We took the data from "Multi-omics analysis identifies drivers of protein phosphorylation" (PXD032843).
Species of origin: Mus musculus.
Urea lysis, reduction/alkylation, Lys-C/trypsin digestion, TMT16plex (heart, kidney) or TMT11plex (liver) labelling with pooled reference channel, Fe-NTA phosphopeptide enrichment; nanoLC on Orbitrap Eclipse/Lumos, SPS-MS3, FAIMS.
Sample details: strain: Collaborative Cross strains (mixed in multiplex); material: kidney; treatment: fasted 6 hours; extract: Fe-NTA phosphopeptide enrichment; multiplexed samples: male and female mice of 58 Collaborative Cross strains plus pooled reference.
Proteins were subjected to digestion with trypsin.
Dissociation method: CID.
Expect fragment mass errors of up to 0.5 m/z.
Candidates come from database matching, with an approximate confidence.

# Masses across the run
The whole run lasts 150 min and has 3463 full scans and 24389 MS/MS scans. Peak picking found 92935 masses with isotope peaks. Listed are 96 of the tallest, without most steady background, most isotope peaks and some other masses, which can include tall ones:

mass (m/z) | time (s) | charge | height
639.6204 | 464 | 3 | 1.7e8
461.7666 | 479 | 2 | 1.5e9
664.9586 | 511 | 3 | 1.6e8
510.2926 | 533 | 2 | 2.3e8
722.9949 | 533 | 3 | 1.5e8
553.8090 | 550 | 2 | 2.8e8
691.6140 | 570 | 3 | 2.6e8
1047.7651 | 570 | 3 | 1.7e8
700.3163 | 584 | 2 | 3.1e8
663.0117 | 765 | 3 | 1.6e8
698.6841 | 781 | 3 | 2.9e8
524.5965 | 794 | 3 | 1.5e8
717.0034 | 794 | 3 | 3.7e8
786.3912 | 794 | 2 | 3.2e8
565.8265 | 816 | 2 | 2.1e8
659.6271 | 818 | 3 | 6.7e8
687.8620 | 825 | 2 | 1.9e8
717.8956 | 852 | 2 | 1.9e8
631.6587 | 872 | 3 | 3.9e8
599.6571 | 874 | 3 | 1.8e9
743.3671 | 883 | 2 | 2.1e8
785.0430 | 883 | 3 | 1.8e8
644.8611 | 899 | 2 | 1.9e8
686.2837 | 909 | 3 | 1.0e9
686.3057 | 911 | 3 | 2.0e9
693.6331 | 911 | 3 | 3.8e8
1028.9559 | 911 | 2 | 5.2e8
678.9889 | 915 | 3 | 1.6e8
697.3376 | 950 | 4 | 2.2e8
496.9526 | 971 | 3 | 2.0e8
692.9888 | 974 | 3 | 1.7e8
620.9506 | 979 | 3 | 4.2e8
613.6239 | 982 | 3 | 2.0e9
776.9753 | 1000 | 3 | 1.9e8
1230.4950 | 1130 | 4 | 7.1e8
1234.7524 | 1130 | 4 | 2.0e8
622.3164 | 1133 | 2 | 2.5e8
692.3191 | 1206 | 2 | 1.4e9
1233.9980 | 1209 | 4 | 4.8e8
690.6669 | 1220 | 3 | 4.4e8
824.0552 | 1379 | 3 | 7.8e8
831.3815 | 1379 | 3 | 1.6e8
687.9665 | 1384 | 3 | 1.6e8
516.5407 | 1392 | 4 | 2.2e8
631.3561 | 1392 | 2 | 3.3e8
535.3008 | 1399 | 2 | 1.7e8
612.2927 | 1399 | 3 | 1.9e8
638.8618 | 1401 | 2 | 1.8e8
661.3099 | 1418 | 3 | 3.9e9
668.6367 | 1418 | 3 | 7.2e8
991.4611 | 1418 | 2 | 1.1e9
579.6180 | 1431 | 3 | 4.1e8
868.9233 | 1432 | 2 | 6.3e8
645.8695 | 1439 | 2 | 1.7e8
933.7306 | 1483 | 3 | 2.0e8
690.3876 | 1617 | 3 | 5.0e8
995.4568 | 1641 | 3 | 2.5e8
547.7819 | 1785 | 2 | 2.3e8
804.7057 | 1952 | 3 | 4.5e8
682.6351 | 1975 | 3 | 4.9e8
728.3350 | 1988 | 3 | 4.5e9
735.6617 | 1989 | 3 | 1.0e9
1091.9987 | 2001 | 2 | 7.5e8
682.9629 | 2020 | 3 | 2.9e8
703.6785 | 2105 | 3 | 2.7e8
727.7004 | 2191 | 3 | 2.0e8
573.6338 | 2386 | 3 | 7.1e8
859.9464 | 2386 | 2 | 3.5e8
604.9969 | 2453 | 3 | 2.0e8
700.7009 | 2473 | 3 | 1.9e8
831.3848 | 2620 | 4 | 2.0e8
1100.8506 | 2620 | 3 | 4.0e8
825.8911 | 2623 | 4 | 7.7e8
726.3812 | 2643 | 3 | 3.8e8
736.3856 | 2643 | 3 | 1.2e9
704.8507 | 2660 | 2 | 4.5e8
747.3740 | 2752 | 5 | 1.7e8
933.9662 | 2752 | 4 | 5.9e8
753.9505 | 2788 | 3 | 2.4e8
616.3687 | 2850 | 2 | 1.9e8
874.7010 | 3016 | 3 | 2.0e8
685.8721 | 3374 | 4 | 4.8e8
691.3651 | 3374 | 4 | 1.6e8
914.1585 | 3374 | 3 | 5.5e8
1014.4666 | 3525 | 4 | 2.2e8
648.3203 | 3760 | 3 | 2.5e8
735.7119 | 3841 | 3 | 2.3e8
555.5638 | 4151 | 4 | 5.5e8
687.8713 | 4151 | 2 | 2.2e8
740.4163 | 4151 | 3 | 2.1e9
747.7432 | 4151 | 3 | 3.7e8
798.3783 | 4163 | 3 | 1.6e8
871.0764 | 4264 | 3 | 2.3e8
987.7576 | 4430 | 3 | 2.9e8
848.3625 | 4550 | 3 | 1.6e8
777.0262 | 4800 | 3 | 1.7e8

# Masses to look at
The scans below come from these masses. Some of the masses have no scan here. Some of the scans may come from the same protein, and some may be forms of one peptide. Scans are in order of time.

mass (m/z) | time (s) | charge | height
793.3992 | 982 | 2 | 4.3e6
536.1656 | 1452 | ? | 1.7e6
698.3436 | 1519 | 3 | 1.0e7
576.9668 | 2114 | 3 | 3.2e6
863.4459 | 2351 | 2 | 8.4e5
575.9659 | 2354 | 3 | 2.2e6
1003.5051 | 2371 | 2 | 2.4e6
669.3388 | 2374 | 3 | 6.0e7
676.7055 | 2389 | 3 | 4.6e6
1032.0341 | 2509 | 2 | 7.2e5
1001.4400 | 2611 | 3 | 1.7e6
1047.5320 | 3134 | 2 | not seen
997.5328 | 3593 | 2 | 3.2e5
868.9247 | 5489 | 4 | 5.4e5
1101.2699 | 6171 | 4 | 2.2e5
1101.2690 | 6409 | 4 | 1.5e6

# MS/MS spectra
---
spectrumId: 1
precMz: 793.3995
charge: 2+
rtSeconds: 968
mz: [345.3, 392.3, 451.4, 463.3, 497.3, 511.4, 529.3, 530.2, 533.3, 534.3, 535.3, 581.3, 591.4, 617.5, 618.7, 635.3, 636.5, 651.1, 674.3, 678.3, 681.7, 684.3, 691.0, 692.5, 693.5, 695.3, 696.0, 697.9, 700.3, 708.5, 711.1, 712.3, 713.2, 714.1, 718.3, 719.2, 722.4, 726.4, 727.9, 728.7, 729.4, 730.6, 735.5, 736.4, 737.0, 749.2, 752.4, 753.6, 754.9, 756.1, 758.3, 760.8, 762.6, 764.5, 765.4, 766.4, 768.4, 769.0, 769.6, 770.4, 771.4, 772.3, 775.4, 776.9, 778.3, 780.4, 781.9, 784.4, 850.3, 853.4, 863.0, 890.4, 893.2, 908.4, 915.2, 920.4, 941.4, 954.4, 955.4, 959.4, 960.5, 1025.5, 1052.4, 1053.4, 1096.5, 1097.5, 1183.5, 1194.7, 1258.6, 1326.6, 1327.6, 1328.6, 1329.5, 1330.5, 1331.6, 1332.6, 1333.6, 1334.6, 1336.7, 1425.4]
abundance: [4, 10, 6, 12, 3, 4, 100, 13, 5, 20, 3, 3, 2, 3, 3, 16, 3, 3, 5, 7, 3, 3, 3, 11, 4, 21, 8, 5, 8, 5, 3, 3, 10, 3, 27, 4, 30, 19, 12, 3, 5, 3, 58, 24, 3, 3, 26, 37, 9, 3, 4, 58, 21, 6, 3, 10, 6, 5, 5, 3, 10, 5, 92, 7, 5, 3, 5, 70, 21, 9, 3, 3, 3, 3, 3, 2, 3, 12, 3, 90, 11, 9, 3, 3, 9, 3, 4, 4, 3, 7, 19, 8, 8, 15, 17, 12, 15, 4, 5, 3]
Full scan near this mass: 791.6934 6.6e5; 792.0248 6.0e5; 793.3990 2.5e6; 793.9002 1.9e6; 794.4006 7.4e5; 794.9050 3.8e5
Best hit: (+304.21)-SAATTPGS(+79.97)PSLGR - 95%
Protein: Tensin-1 (Tns1, E9Q0S6)
Fragment annotation: 345.3 [y3]; 529.3 [y5]; 850.3 [y8]; 1052.4 [y10]; 392.3 [b1]; 463.3 [b2]; 534.3 [b3]; 635.3 [b4]; 736.4 [b5]; 890.4 [b7]; 511.4 [y5-H2O]; 678.3 [y6-H2O]; 752.4 [y8-H3PO4]; 853.4 [y9-H3PO4]; 954.4 [y10-H3PO4]; 1025.5 [y11-H3PO4]; 1096.5 [y12-H3PO4]; 718.3 [b5-H2O]; 959.4 [b8-H3PO4]; 1336.7 [b11-H2O]; 784.4 [p-H2O++]; 530.2 [y5 iso1]; 535.3 [b3 iso1]; 719.2 [b5-H2O iso1]; 955.4 [y10-H3PO4 iso1]; 960.5 [b8-H3PO4 iso1]; 1097.5 [y12-H3PO4 iso1]

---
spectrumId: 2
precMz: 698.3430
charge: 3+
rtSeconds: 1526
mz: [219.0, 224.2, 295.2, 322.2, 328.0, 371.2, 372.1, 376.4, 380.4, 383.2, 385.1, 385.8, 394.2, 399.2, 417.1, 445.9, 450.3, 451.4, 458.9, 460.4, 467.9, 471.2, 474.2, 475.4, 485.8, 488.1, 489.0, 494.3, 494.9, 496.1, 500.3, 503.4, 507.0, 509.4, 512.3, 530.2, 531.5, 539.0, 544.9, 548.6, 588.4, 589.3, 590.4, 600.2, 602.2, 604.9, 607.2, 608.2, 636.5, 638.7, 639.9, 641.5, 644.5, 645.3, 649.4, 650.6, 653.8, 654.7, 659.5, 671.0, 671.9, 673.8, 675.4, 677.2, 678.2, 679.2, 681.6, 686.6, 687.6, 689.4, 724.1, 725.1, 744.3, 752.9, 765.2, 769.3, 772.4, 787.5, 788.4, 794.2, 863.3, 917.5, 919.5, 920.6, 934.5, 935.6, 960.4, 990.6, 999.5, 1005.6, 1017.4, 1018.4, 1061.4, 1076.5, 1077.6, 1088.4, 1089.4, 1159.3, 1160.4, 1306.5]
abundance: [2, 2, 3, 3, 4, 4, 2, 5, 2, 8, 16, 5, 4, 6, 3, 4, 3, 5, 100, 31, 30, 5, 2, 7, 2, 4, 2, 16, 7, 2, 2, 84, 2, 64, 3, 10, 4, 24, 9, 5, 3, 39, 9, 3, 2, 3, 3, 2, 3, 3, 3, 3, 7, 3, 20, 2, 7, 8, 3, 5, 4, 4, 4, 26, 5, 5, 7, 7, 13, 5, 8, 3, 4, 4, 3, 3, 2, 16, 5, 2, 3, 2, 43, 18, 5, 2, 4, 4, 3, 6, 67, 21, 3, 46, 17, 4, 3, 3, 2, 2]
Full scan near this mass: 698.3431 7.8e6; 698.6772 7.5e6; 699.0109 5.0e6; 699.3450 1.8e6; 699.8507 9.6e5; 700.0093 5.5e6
Best hit: (+304.21)-AVNPTM(+15.99)AAPGSPS(+79.97)LSHR - 45%; else (+304.21)-AVNPTM(+15.99)AAPGS(+79.97)PSLSHR - 45%; else (+304.21)-AVNPTM(+15.99)AAPGSPSLS(+79.97)HR - 5%
The doubt is over which residue is modified.
Protein: Tensin-1 (Tns1, E9Q0S6)
Fragment annotation for the first candidate: 399.2 [y3]; 512.3 [y4]; 679.2 [y5]; 863.3 [y7]; 1017.4 [y9]; 509.4 [y9++]; 1088.4 [y10]; 544.9 [y10++]; 1306.5 [y12]; 653.8 [y12++]; 752.9 [y14++]; 475.4 [b2]; 589.3 [b3]; 787.5 [b5]; 934.5 [b6]; 467.9 [b6++]; 1005.6 [b7]; 503.4 [b7++]; 1076.5 [b8]; 539.0 [b8++]; 494.3 [y4-H2O]; 383.2 [y7-H3PO4++]; 919.5 [y9-H3PO4]; 460.4 [y9-H3PO4++ or y8++]; 530.2 [b8-H2O++ or b8-NH3++]; 590.4 [b3 iso1]; 788.4 [b5 iso1]; 920.6 [y9-H3PO4 iso1]; 935.6 [b6 iso1]; 1018.4 [y9 iso1]; 1077.6 [b8 iso1]; 1089.4 [y10 iso1]

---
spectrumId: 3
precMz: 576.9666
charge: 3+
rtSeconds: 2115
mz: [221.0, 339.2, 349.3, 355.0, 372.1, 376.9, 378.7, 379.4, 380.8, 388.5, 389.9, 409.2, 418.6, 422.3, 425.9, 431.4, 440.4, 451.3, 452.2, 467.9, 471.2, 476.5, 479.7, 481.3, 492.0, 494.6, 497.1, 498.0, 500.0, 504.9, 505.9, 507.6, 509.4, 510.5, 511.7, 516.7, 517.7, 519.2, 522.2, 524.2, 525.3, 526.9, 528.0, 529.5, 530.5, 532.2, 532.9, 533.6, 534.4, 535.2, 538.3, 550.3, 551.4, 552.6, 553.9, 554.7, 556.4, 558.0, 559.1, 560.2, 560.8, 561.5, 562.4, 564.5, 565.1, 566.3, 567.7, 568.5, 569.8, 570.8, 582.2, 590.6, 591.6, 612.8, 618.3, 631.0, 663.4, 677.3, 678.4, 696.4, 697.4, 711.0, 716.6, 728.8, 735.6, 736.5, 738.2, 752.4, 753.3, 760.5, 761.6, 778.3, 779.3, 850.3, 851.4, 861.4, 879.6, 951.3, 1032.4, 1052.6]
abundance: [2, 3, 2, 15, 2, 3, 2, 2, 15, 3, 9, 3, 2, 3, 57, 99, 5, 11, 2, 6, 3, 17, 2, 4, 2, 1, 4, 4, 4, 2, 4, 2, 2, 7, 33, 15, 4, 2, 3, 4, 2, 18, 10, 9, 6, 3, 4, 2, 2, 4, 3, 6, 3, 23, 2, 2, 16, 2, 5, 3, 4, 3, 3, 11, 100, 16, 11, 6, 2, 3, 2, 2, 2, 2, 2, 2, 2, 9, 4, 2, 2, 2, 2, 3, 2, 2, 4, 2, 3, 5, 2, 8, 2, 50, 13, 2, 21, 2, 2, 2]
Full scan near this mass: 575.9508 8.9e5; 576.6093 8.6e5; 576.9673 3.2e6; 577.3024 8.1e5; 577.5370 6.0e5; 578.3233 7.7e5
Best hit: (+304.21)-SSVVTTPGS(+79.97)PSLGR - 55%; else (+304.21)-SSVVTTPGSPS(+79.97)LGR - 45%
The doubt is over which residue is modified.
Protein: Tensin-1 (Tns1, E9Q0S6)
Fragment annotation for the first candidate: 753.3 [y7]; 850.3 [y8]; 425.9 [y8++]; 476.5 [y9++]; 526.9 [y10++]; 677.3 [b4]; 389.9 [b5++]; 879.6 [b6]; 752.4 [y8-H3PO4]; 760.5 [b5-H2O]; 451.3 [a2]; 550.3 [a3]; 778.3 [b5 or b13++]; 678.4 [b4 iso1]; 761.6 [b5-H2O iso1]; 851.4 [y8 iso1]

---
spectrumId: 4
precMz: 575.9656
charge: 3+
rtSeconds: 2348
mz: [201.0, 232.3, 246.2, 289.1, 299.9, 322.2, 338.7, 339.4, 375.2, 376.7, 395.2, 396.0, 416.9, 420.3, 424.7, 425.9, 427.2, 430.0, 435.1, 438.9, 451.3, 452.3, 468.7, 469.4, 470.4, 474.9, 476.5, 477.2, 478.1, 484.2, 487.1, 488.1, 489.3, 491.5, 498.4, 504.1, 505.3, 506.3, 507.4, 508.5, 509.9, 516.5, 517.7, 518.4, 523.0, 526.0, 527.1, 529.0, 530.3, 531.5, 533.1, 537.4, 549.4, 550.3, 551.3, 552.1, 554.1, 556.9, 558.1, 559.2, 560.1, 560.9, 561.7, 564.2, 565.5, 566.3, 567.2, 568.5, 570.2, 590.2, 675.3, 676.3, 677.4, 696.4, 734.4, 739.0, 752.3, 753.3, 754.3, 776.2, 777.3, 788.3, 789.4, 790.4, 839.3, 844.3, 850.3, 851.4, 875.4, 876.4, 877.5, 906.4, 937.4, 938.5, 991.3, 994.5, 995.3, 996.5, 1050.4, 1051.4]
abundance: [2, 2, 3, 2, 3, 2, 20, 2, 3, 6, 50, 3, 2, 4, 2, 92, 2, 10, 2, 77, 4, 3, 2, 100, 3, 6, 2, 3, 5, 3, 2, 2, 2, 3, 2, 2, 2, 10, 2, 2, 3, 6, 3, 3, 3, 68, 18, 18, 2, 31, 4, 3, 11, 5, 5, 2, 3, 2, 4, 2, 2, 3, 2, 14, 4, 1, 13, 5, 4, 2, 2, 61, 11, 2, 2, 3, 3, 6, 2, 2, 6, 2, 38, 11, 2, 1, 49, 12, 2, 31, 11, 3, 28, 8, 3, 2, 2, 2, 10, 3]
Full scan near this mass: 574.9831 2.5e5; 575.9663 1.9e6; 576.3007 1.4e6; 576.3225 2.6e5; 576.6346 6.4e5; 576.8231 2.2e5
Best hit: (+304.21)-SNAVISPGS(+79.97)PSLGR - 98%
Protein: Tensin-1 (Tns1, E9Q0S6)
Fragment annotation: 753.3 [y7]; 850.3 [y8]; 425.9 [y8++]; 937.4 [y9]; 469.4 [y9++]; 1050.4 [y10]; 526.0 [y10++]; 506.3 [b2]; 676.3 [b4]; 338.7 [b4++]; 789.4 [b5]; 395.2 [b5++]; 876.4 [b6]; 438.9 [b6++]; 752.3 [y8-H3PO4]; 376.7 [y8-H3PO4++]; 839.3 [y9-H3PO4]; 420.3 [y9-H3PO4++]; 549.4 [a3]; 507.4 [b2 iso1]; 677.4 [b4 iso1]; 754.3 [y7 iso1]; 790.4 [b5 iso1]; 851.4 [y8 iso1]; 877.5 [b6 iso1]; 938.5 [y9 iso1]; 1051.4 [y10 iso1]

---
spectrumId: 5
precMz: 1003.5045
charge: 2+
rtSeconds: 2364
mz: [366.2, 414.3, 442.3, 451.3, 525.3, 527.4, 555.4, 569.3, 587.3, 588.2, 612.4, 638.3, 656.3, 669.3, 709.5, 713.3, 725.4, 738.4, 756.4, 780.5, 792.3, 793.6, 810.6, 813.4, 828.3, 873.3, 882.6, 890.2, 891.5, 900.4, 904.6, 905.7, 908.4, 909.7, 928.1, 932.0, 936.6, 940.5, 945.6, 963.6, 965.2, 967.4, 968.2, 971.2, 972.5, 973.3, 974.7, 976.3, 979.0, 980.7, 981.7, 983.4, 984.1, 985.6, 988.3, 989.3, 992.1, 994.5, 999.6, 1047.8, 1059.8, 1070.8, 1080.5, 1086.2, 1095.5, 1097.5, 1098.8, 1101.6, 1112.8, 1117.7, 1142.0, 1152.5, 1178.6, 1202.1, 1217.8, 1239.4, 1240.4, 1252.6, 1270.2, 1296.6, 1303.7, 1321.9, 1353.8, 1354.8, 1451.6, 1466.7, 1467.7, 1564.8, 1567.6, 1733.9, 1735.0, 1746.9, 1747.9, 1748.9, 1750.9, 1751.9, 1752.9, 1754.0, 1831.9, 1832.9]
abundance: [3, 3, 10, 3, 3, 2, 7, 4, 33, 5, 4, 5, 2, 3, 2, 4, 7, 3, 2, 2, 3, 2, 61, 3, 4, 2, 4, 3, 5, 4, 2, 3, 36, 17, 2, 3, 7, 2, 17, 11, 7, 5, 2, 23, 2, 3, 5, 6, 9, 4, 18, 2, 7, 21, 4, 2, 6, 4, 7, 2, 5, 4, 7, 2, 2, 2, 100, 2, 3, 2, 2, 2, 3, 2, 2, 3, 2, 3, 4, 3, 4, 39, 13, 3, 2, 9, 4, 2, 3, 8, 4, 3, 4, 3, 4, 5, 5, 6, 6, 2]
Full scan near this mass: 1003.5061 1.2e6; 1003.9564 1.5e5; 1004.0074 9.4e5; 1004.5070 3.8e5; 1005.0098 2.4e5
Best hit: (+304.21)-HLGGSGSVVPGS(+79.97)PSLDR - 98%
Protein: Tensin-1 (Tns1, E9Q0S6)
Fragment annotation: 587.3 [y5]; 908.4 [y8]; 1451.6 [y15]; 1564.8 [y16]; 442.3 [b1]; 555.4 [b2]; 612.4 [b3]; 900.4 [b7]; 999.6 [b8]; 1098.8 [b9]; 1831.9 [b16]; 569.3 [y5-H2O]; 656.3 [y6-H3PO4]; 713.3 [y7-H3PO4]; 909.7 [y9-H3PO4]; 1095.5 [y11-H3PO4]; 1353.8 [y15-H3PO4]; 1466.7 [y16-H3PO4]; 738.4 [b5-H2O]; 882.6 [b7-H2O]; 981.7 [b8-H2O]; 1321.9 [b12-H3PO4]; 1733.9 [b16-H3PO4]; 414.3 [a1]; 527.4 [a2]; 994.5 [p-H2O++]; 588.2 [y5 iso1]; 1354.8 [y15-H3PO4 iso1]; 1467.7 [y16-H3PO4 iso1]; 1735.0 [b16-H3PO4 iso1]; 1832.9 [b16 iso1]

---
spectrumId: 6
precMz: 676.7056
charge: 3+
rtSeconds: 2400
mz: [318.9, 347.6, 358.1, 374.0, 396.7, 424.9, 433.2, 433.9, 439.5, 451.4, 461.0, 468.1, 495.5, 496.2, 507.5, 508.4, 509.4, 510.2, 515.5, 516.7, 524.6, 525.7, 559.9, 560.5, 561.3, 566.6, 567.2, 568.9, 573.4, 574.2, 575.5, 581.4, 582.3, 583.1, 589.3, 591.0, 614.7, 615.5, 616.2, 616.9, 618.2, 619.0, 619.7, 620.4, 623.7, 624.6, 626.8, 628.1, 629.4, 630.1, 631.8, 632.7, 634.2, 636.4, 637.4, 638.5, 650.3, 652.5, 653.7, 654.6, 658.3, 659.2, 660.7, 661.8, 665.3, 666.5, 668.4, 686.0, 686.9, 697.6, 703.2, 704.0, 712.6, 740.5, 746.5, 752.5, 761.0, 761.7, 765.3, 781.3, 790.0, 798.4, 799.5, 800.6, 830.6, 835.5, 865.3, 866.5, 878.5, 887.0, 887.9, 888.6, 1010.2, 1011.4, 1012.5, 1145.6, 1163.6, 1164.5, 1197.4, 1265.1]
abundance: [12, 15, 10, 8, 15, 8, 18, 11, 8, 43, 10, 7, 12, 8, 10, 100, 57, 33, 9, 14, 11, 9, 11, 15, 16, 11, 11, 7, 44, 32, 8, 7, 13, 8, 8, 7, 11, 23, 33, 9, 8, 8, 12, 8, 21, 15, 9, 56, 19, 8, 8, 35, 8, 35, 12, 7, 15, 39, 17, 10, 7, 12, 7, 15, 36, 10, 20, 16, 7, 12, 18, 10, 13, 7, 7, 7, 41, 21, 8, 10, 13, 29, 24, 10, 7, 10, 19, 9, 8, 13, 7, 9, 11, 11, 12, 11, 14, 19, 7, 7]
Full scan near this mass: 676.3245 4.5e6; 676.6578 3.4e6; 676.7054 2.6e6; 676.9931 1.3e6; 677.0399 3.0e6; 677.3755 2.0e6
Best hit: (+304.21)-VSS(+79.97)PPPTITQQGK(+304.21) - 60%; else (+304.21)-VS(+79.97)SPPPTITQQGK(+304.21) - 25%
The doubt is over which residue is modified.
Protein: Tensin-1 (Tns1, E9Q0S6)
Fragment annotation for the first candidate: 451.4 [y1]; 508.4 [y2]; 636.4 [y3]; 318.9 [y3++]; 686.0 [y10++]; 658.3 [b3]; 1163.6 [b8]; 582.3 [b8++]; 632.7 [b9++]; 761.0 [b11++]; 746.5 [y4-H2O]; 573.4 [b8-H2O++]; 740.5 [b12-H3PO4++]

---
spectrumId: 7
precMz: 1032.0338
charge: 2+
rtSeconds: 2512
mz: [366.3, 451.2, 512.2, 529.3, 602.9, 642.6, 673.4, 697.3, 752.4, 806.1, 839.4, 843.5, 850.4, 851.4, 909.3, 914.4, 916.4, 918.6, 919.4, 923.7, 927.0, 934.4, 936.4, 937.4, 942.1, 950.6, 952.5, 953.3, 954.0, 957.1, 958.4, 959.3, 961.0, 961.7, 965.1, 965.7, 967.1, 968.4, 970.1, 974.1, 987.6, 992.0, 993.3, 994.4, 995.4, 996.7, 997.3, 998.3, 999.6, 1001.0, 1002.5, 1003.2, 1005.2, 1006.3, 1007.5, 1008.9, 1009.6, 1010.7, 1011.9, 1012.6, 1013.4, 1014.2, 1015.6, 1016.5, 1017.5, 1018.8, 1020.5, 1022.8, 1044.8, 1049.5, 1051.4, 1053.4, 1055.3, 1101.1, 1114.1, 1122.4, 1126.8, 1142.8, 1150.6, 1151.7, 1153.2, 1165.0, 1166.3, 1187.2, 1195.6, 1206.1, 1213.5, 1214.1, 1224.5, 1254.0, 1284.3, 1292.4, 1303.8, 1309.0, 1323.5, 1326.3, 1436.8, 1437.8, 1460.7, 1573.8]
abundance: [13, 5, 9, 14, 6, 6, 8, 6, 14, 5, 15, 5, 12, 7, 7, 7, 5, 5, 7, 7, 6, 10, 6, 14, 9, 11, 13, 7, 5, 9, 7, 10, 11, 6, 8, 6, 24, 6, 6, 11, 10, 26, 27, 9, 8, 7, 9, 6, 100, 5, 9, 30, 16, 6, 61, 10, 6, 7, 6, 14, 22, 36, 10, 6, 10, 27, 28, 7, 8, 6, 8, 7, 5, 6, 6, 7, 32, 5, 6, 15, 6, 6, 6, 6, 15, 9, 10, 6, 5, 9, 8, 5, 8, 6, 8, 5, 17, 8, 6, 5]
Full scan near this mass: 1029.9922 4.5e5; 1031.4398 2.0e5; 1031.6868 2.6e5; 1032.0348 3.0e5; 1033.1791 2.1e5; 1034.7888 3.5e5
Against scan 4, the neutral mass is about 337.18 Da heavier. Shared peaks include scan 4's y8 and y9. Shifted by that mass: scan 4's b2 to 843.5 (b5 here), b5 to 1126.8 (b8 here).
Best hit: (+304.21)-SLHSNAVISPGS(+79.97)PSLGR - 98%
Protein: Tensin-1 (Tns1, E9Q0S6)
Fragment annotation: 529.3 [y5]; 850.4 [y8]; 937.4 [y9]; 843.5 [b5]; 914.4 [b6]; 1126.8 [b8]; 512.2 [y5-NH3]; 752.4 [y8-H3PO4]; 839.4 [y9-H3PO4]; 919.4 [y9-H2O]; 952.5 [y10-H3PO4]; 1460.7 [y15-H3PO4]; 1573.8 [y16-H3PO4]; 996.7 [b7-NH3]; 1195.6 [b9-H2O]; 1436.8 [b12-H3PO4]; 851.4 [y8 iso1]; 1437.8 [b12-H3PO4 iso1]

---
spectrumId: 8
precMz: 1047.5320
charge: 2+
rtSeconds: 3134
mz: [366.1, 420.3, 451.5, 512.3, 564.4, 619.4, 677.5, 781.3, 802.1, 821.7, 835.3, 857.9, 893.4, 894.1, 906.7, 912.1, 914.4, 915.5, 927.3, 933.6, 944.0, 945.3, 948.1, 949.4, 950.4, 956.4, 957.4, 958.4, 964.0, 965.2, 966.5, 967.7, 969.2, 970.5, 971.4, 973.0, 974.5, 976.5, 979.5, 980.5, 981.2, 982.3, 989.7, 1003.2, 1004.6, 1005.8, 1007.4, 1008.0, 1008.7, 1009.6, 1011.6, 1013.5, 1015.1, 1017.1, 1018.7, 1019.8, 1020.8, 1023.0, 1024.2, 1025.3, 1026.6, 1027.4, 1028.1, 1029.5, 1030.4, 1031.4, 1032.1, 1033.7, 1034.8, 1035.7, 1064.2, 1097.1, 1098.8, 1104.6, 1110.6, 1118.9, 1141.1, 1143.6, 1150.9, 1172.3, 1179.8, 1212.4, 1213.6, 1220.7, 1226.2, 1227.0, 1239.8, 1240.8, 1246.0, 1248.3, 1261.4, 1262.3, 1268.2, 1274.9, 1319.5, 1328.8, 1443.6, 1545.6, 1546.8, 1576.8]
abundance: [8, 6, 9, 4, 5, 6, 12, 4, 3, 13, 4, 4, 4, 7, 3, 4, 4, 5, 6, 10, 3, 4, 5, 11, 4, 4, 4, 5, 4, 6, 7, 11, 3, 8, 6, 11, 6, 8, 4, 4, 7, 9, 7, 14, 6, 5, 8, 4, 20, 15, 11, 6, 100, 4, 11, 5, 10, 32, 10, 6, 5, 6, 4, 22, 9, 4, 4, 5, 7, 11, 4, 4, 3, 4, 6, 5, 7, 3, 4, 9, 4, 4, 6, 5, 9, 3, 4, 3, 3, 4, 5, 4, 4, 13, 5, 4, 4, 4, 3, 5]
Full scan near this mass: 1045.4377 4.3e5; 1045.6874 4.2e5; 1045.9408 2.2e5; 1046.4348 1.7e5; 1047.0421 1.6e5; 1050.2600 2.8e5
Best hit: (+304.21)-DSSGPANST(+79.97)TDLLK(+304.21) - 55%; else (+304.21)-DSSGPANSTT(+79.97)DLLK(+304.21) - 20%; else (+304.21)-DSSGPANS(+79.97)TTDLLK(+304.21) - 10%
The doubt is over which residue is modified.
Protein: Tensin-1 (Tns1, E9Q0S6)
Fragment annotation for the first candidate: 451.5 [y1]; 564.4 [y2]; 677.5 [y3]; 420.3 [b1]; 933.6 [b7]; 1020.8 [b8]; 1328.8 [y9-H2O]; 1576.8 [y13-H3PO4]; 915.5 [b7-H2O]

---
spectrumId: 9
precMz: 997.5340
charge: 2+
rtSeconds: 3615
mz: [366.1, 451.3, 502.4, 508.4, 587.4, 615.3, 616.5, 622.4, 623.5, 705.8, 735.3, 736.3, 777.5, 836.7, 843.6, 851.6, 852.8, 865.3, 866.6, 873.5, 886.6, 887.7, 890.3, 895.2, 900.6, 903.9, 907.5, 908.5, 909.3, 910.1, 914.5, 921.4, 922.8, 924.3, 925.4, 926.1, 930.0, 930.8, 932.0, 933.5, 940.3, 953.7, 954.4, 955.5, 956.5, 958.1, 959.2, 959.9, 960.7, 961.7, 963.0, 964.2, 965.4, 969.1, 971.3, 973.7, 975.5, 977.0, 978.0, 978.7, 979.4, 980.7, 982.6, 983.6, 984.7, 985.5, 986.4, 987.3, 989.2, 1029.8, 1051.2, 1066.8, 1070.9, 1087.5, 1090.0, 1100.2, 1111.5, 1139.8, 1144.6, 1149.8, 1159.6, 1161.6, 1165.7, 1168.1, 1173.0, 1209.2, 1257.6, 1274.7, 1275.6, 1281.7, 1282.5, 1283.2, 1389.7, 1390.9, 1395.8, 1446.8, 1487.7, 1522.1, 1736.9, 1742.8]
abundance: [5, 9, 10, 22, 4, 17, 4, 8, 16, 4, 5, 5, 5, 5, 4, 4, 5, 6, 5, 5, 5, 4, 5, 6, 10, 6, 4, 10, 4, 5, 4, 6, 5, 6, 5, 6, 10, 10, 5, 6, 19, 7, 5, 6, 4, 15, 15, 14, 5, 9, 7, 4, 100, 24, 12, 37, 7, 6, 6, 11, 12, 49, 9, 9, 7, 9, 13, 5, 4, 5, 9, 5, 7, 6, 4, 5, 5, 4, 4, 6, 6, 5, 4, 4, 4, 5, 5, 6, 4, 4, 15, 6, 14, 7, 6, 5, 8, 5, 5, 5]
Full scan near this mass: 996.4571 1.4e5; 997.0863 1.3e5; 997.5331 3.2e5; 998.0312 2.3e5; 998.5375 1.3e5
Best hit: (+304.21)-AGS(+79.97)LPNYATINGK(+304.21) - 90%
Protein: Tensin-1 (Tns1, E9Q0S6)
Fragment annotation: 451.3 [y1]; 508.4 [y2]; 622.4 [y3]; 1281.7 [y9]; 1087.5 [b7]; 502.4 [b3-H3PO4]; 615.3 [b4-H3PO4]; 1161.6 [b9-H3PO4]; 1274.7 [b10-H3PO4]; 616.5 [b4-H3PO4 iso1]; 1275.6 [b10-H3PO4 iso1]

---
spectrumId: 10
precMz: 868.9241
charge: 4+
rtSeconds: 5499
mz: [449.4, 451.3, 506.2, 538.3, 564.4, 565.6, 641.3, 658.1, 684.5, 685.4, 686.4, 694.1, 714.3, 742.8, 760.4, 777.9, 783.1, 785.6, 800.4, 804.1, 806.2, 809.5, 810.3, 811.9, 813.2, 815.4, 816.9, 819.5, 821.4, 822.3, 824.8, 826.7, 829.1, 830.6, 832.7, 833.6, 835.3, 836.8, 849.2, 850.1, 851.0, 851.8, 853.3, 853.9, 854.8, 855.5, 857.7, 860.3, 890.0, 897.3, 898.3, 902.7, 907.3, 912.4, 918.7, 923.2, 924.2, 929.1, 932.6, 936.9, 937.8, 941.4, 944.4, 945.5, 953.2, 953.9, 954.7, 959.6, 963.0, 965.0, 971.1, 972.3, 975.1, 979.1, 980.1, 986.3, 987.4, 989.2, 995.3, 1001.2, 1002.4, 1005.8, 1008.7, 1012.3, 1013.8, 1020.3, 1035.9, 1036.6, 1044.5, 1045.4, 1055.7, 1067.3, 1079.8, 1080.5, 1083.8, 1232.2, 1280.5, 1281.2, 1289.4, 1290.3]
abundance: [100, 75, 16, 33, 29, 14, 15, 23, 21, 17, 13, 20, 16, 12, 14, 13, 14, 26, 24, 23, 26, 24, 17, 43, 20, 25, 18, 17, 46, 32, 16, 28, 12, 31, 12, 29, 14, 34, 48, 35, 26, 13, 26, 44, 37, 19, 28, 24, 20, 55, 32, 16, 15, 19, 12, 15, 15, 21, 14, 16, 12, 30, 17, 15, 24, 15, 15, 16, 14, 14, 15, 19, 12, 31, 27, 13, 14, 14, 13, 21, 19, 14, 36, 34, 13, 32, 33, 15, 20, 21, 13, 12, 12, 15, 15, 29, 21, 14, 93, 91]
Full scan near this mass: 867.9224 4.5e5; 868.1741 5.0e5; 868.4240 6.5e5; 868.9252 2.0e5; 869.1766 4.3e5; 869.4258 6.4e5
Best hit: (+304.21)-VSSS(+79.97)PVANGMASGSSTVSFSHTLPDFSK(+304.21) - 55%; else (+304.21)-VSS(+79.97)SPVANGMASGSSTVSFSHTLPDFSK(+304.21) - 10%; else (+304.21)-VS(+79.97)SSPVANGMASGSSTVSFSHTLPDFSK(+304.21) - 10%
The doubt is over which residue is modified.
Protein: Tensin-1 (Tns1, E9Q0S6), if the peptide is right
Fragment annotation for the first candidate: 451.3 [y1]; 538.3 [y2]; 685.4 [y3]; 800.4 [y4]; 897.3 [y5]; 449.4 [y5++]; 929.1 [y14++]; 1001.2 [y16++]; 1044.5 [y17++]; 821.4 [y21+++]; 941.4 [b6]; 1232.2 [b22++]; 853.9 [b16-H3PO4++]; 898.3 [y5 iso1]

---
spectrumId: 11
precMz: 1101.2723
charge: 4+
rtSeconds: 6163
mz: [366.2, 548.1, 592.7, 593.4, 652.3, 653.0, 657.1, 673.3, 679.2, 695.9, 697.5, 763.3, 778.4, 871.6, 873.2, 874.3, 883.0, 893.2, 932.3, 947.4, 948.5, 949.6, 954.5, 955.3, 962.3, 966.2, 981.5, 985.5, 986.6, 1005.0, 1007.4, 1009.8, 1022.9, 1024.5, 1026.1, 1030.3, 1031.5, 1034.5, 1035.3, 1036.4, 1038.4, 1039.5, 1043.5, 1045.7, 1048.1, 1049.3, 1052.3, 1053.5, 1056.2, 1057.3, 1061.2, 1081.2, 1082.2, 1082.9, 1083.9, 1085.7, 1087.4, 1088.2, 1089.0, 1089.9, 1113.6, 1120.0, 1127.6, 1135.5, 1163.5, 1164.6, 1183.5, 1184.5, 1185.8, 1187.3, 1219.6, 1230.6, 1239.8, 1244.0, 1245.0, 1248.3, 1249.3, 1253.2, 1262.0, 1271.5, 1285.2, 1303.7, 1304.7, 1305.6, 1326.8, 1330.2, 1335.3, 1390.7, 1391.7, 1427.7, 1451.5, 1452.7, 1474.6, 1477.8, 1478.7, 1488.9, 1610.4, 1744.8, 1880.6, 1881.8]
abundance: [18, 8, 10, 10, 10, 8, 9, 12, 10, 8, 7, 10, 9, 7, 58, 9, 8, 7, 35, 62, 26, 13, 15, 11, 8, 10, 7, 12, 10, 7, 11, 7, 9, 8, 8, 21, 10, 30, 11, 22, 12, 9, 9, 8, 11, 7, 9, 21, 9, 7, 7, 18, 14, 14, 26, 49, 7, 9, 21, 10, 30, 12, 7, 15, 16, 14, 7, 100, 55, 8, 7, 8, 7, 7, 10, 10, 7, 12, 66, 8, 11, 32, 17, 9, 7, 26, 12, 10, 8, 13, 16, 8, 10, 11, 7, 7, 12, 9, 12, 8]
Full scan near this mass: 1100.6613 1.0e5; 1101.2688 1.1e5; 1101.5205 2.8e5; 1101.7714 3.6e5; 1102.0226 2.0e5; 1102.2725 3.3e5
Best hit: (+304.21)-QSSASGYQAPSTPSFPVS(+79.97)PAYYPGLSSPATSPSPDSAAFR - 55%; else (+304.21)-QSSASGYQAPSTPS(+79.97)FPVSPAYYPGLSSPATSPSPDSAAFR - 15%; else (+304.21)-QSSASGYQAPST(+79.97)PSFPVSPAYYPGLSSPATSPSPDSAAFR - 10%
The doubt is over which residue is modified.
Protein: Tensin-1 (Tns1, E9Q0S6), if the peptide is right
Fragment annotation for the first candidate: 763.3 [y7]; 947.4 [y9]; 1034.5 [y10]; 1135.5 [y11]; 1303.7 [y13]; 652.3 [y13++]; 1390.7 [y14]; 695.9 [y14++]; 1477.8 [y15]; 1744.8 [y18]; 873.2 [y18++]; 954.5 [y19++]; 1036.4 [y20++]; 1120.0 [y22++]; 1253.2 [y24++]; 985.5 [b7]; 1113.6 [b8]; 1184.5 [b9]; 1248.3 [b21++]; 1244.0 [y24-H2O++]; 948.5 [y9 iso1]; 1035.3 [y10 iso1]; 1304.7 [y13 iso1]; 1391.7 [y14 iso1]; 1478.7 [y15 iso1]

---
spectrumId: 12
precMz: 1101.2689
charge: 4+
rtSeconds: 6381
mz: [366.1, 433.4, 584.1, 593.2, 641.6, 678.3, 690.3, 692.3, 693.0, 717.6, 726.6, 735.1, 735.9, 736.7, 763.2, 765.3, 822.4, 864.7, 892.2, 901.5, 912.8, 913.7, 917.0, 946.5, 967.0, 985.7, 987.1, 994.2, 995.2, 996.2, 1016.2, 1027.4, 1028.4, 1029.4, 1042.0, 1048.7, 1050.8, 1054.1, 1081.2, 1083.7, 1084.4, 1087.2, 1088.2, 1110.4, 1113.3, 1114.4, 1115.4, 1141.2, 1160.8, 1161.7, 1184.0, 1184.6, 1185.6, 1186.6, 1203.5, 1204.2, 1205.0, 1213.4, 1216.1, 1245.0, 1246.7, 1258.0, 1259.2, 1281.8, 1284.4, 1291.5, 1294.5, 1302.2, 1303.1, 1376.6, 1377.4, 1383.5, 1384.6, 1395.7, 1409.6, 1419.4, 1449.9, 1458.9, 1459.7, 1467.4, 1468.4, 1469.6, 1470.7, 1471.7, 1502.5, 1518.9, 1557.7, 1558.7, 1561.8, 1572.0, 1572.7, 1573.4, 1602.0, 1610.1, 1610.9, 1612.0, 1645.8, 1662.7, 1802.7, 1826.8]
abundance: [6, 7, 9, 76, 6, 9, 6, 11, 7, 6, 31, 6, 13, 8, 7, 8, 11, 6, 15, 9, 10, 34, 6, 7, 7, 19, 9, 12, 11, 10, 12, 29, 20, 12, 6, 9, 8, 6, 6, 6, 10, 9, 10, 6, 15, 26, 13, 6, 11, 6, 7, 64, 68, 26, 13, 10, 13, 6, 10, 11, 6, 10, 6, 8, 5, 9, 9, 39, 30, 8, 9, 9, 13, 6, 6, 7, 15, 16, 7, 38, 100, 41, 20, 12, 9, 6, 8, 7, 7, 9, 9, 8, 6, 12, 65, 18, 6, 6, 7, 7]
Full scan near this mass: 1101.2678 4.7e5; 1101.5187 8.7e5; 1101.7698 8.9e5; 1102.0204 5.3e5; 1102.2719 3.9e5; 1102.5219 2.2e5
Best hit: (+304.21)-QSSASGYQAPSTPSFPVSPAYYPGLSSPATSPS(+79.97)PDSAAFR - 85%; else (+304.21)-QSSASGYQAPSTPSFPVSPAYYPGLSSPATSPSPDS(+79.97)AAFR - 10%
The doubt is over which residue is modified.
Protein: Tensin-1 (Tns1, E9Q0S6)
Fragment annotation for the first candidate: 763.2 [y7]; 1027.4 [y9]; 1114.4 [y10]; 1383.5 [y13]; 692.3 [y13++]; 1557.7 [y15]; 912.8 [y18++]; 1203.5 [y23++]; 1467.4 [y28++]; 1610.1 [y31++]; 433.4 [b1]; 678.3 [b4]; 765.3 [b5]; 822.4 [b6]; 1184.6 [b9]; 1204.2 [y24-H3PO4++]; 1409.6 [y27-H2O++]; 1028.4 [y9 iso1]; 1115.4 [y10 iso1]

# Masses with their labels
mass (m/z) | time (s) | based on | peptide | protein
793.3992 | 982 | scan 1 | (+304.21)-SAATTPGS(+79.97)PSLGR | Tns1
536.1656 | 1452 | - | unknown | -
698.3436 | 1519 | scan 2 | (+304.21)-AVNPTM(+15.99)AAPGSPS(+79.97)LSHR (site uncertain) | Tns1
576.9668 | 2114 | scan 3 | (+304.21)-SSVVTTPGS(+79.97)PSLGR (site uncertain) | Tns1
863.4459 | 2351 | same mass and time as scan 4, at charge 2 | (+304.21)-SNAVISPGS(+79.97)PSLGR | Tns1
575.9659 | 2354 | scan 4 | (+304.21)-SNAVISPGS(+79.97)PSLGR | Tns1
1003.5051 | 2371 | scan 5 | (+304.21)-HLGGSGSVVPGS(+79.97)PSLDR | Tns1
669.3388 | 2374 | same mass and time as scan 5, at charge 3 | (+304.21)-HLGGSGSVVPGS(+79.97)PSLDR | Tns1
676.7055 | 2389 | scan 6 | (+304.21)-VSS(+79.97)PPPTITQQGK(+304.21) (site uncertain) | Tns1
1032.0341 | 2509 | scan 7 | (+304.21)-SLHSNAVISPGS(+79.97)PSLGR | Tns1
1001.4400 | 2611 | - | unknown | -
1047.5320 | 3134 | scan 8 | (+304.21)-DSSGPANST(+79.97)TDLLK(+304.21) (site uncertain) | Tns1
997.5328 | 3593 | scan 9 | (+304.21)-AGS(+79.97)LPNYATINGK(+304.21) | Tns1
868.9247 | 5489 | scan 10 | (+304.21)-VSSS(+79.97)PVANGMASGSSTVSFSHTLPDFSK(+304.21) (uncertain) | Tns1, if the peptide is right
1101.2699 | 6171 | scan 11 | (+304.21)-QSSASGYQAPSTPSFPVS(+79.97)PAYYPGLSSPATSPSPDSAAFR (uncertain) | Tns1, if the peptide is right
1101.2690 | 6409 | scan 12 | (+304.21)-QSSASGYQAPSTPSFPVSPAYYPGLSSPATSPS(+79.97)PDSAAFR (site uncertain) | Tns1

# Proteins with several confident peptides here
- Scans 1, 2, 3, 4, 5, 6, 7, 8, 9 and 12: 10 peptides of Tensin-1 (Tns1, E9Q0S6). These scans cover residues 1353-1369, 1390-1402, 1415-1428, 1440-1473, 1493-1532, 1552-1564, 1656-1668 and 1734-1747 of its 1888 residues. Scans 10 and 11 may belong here too.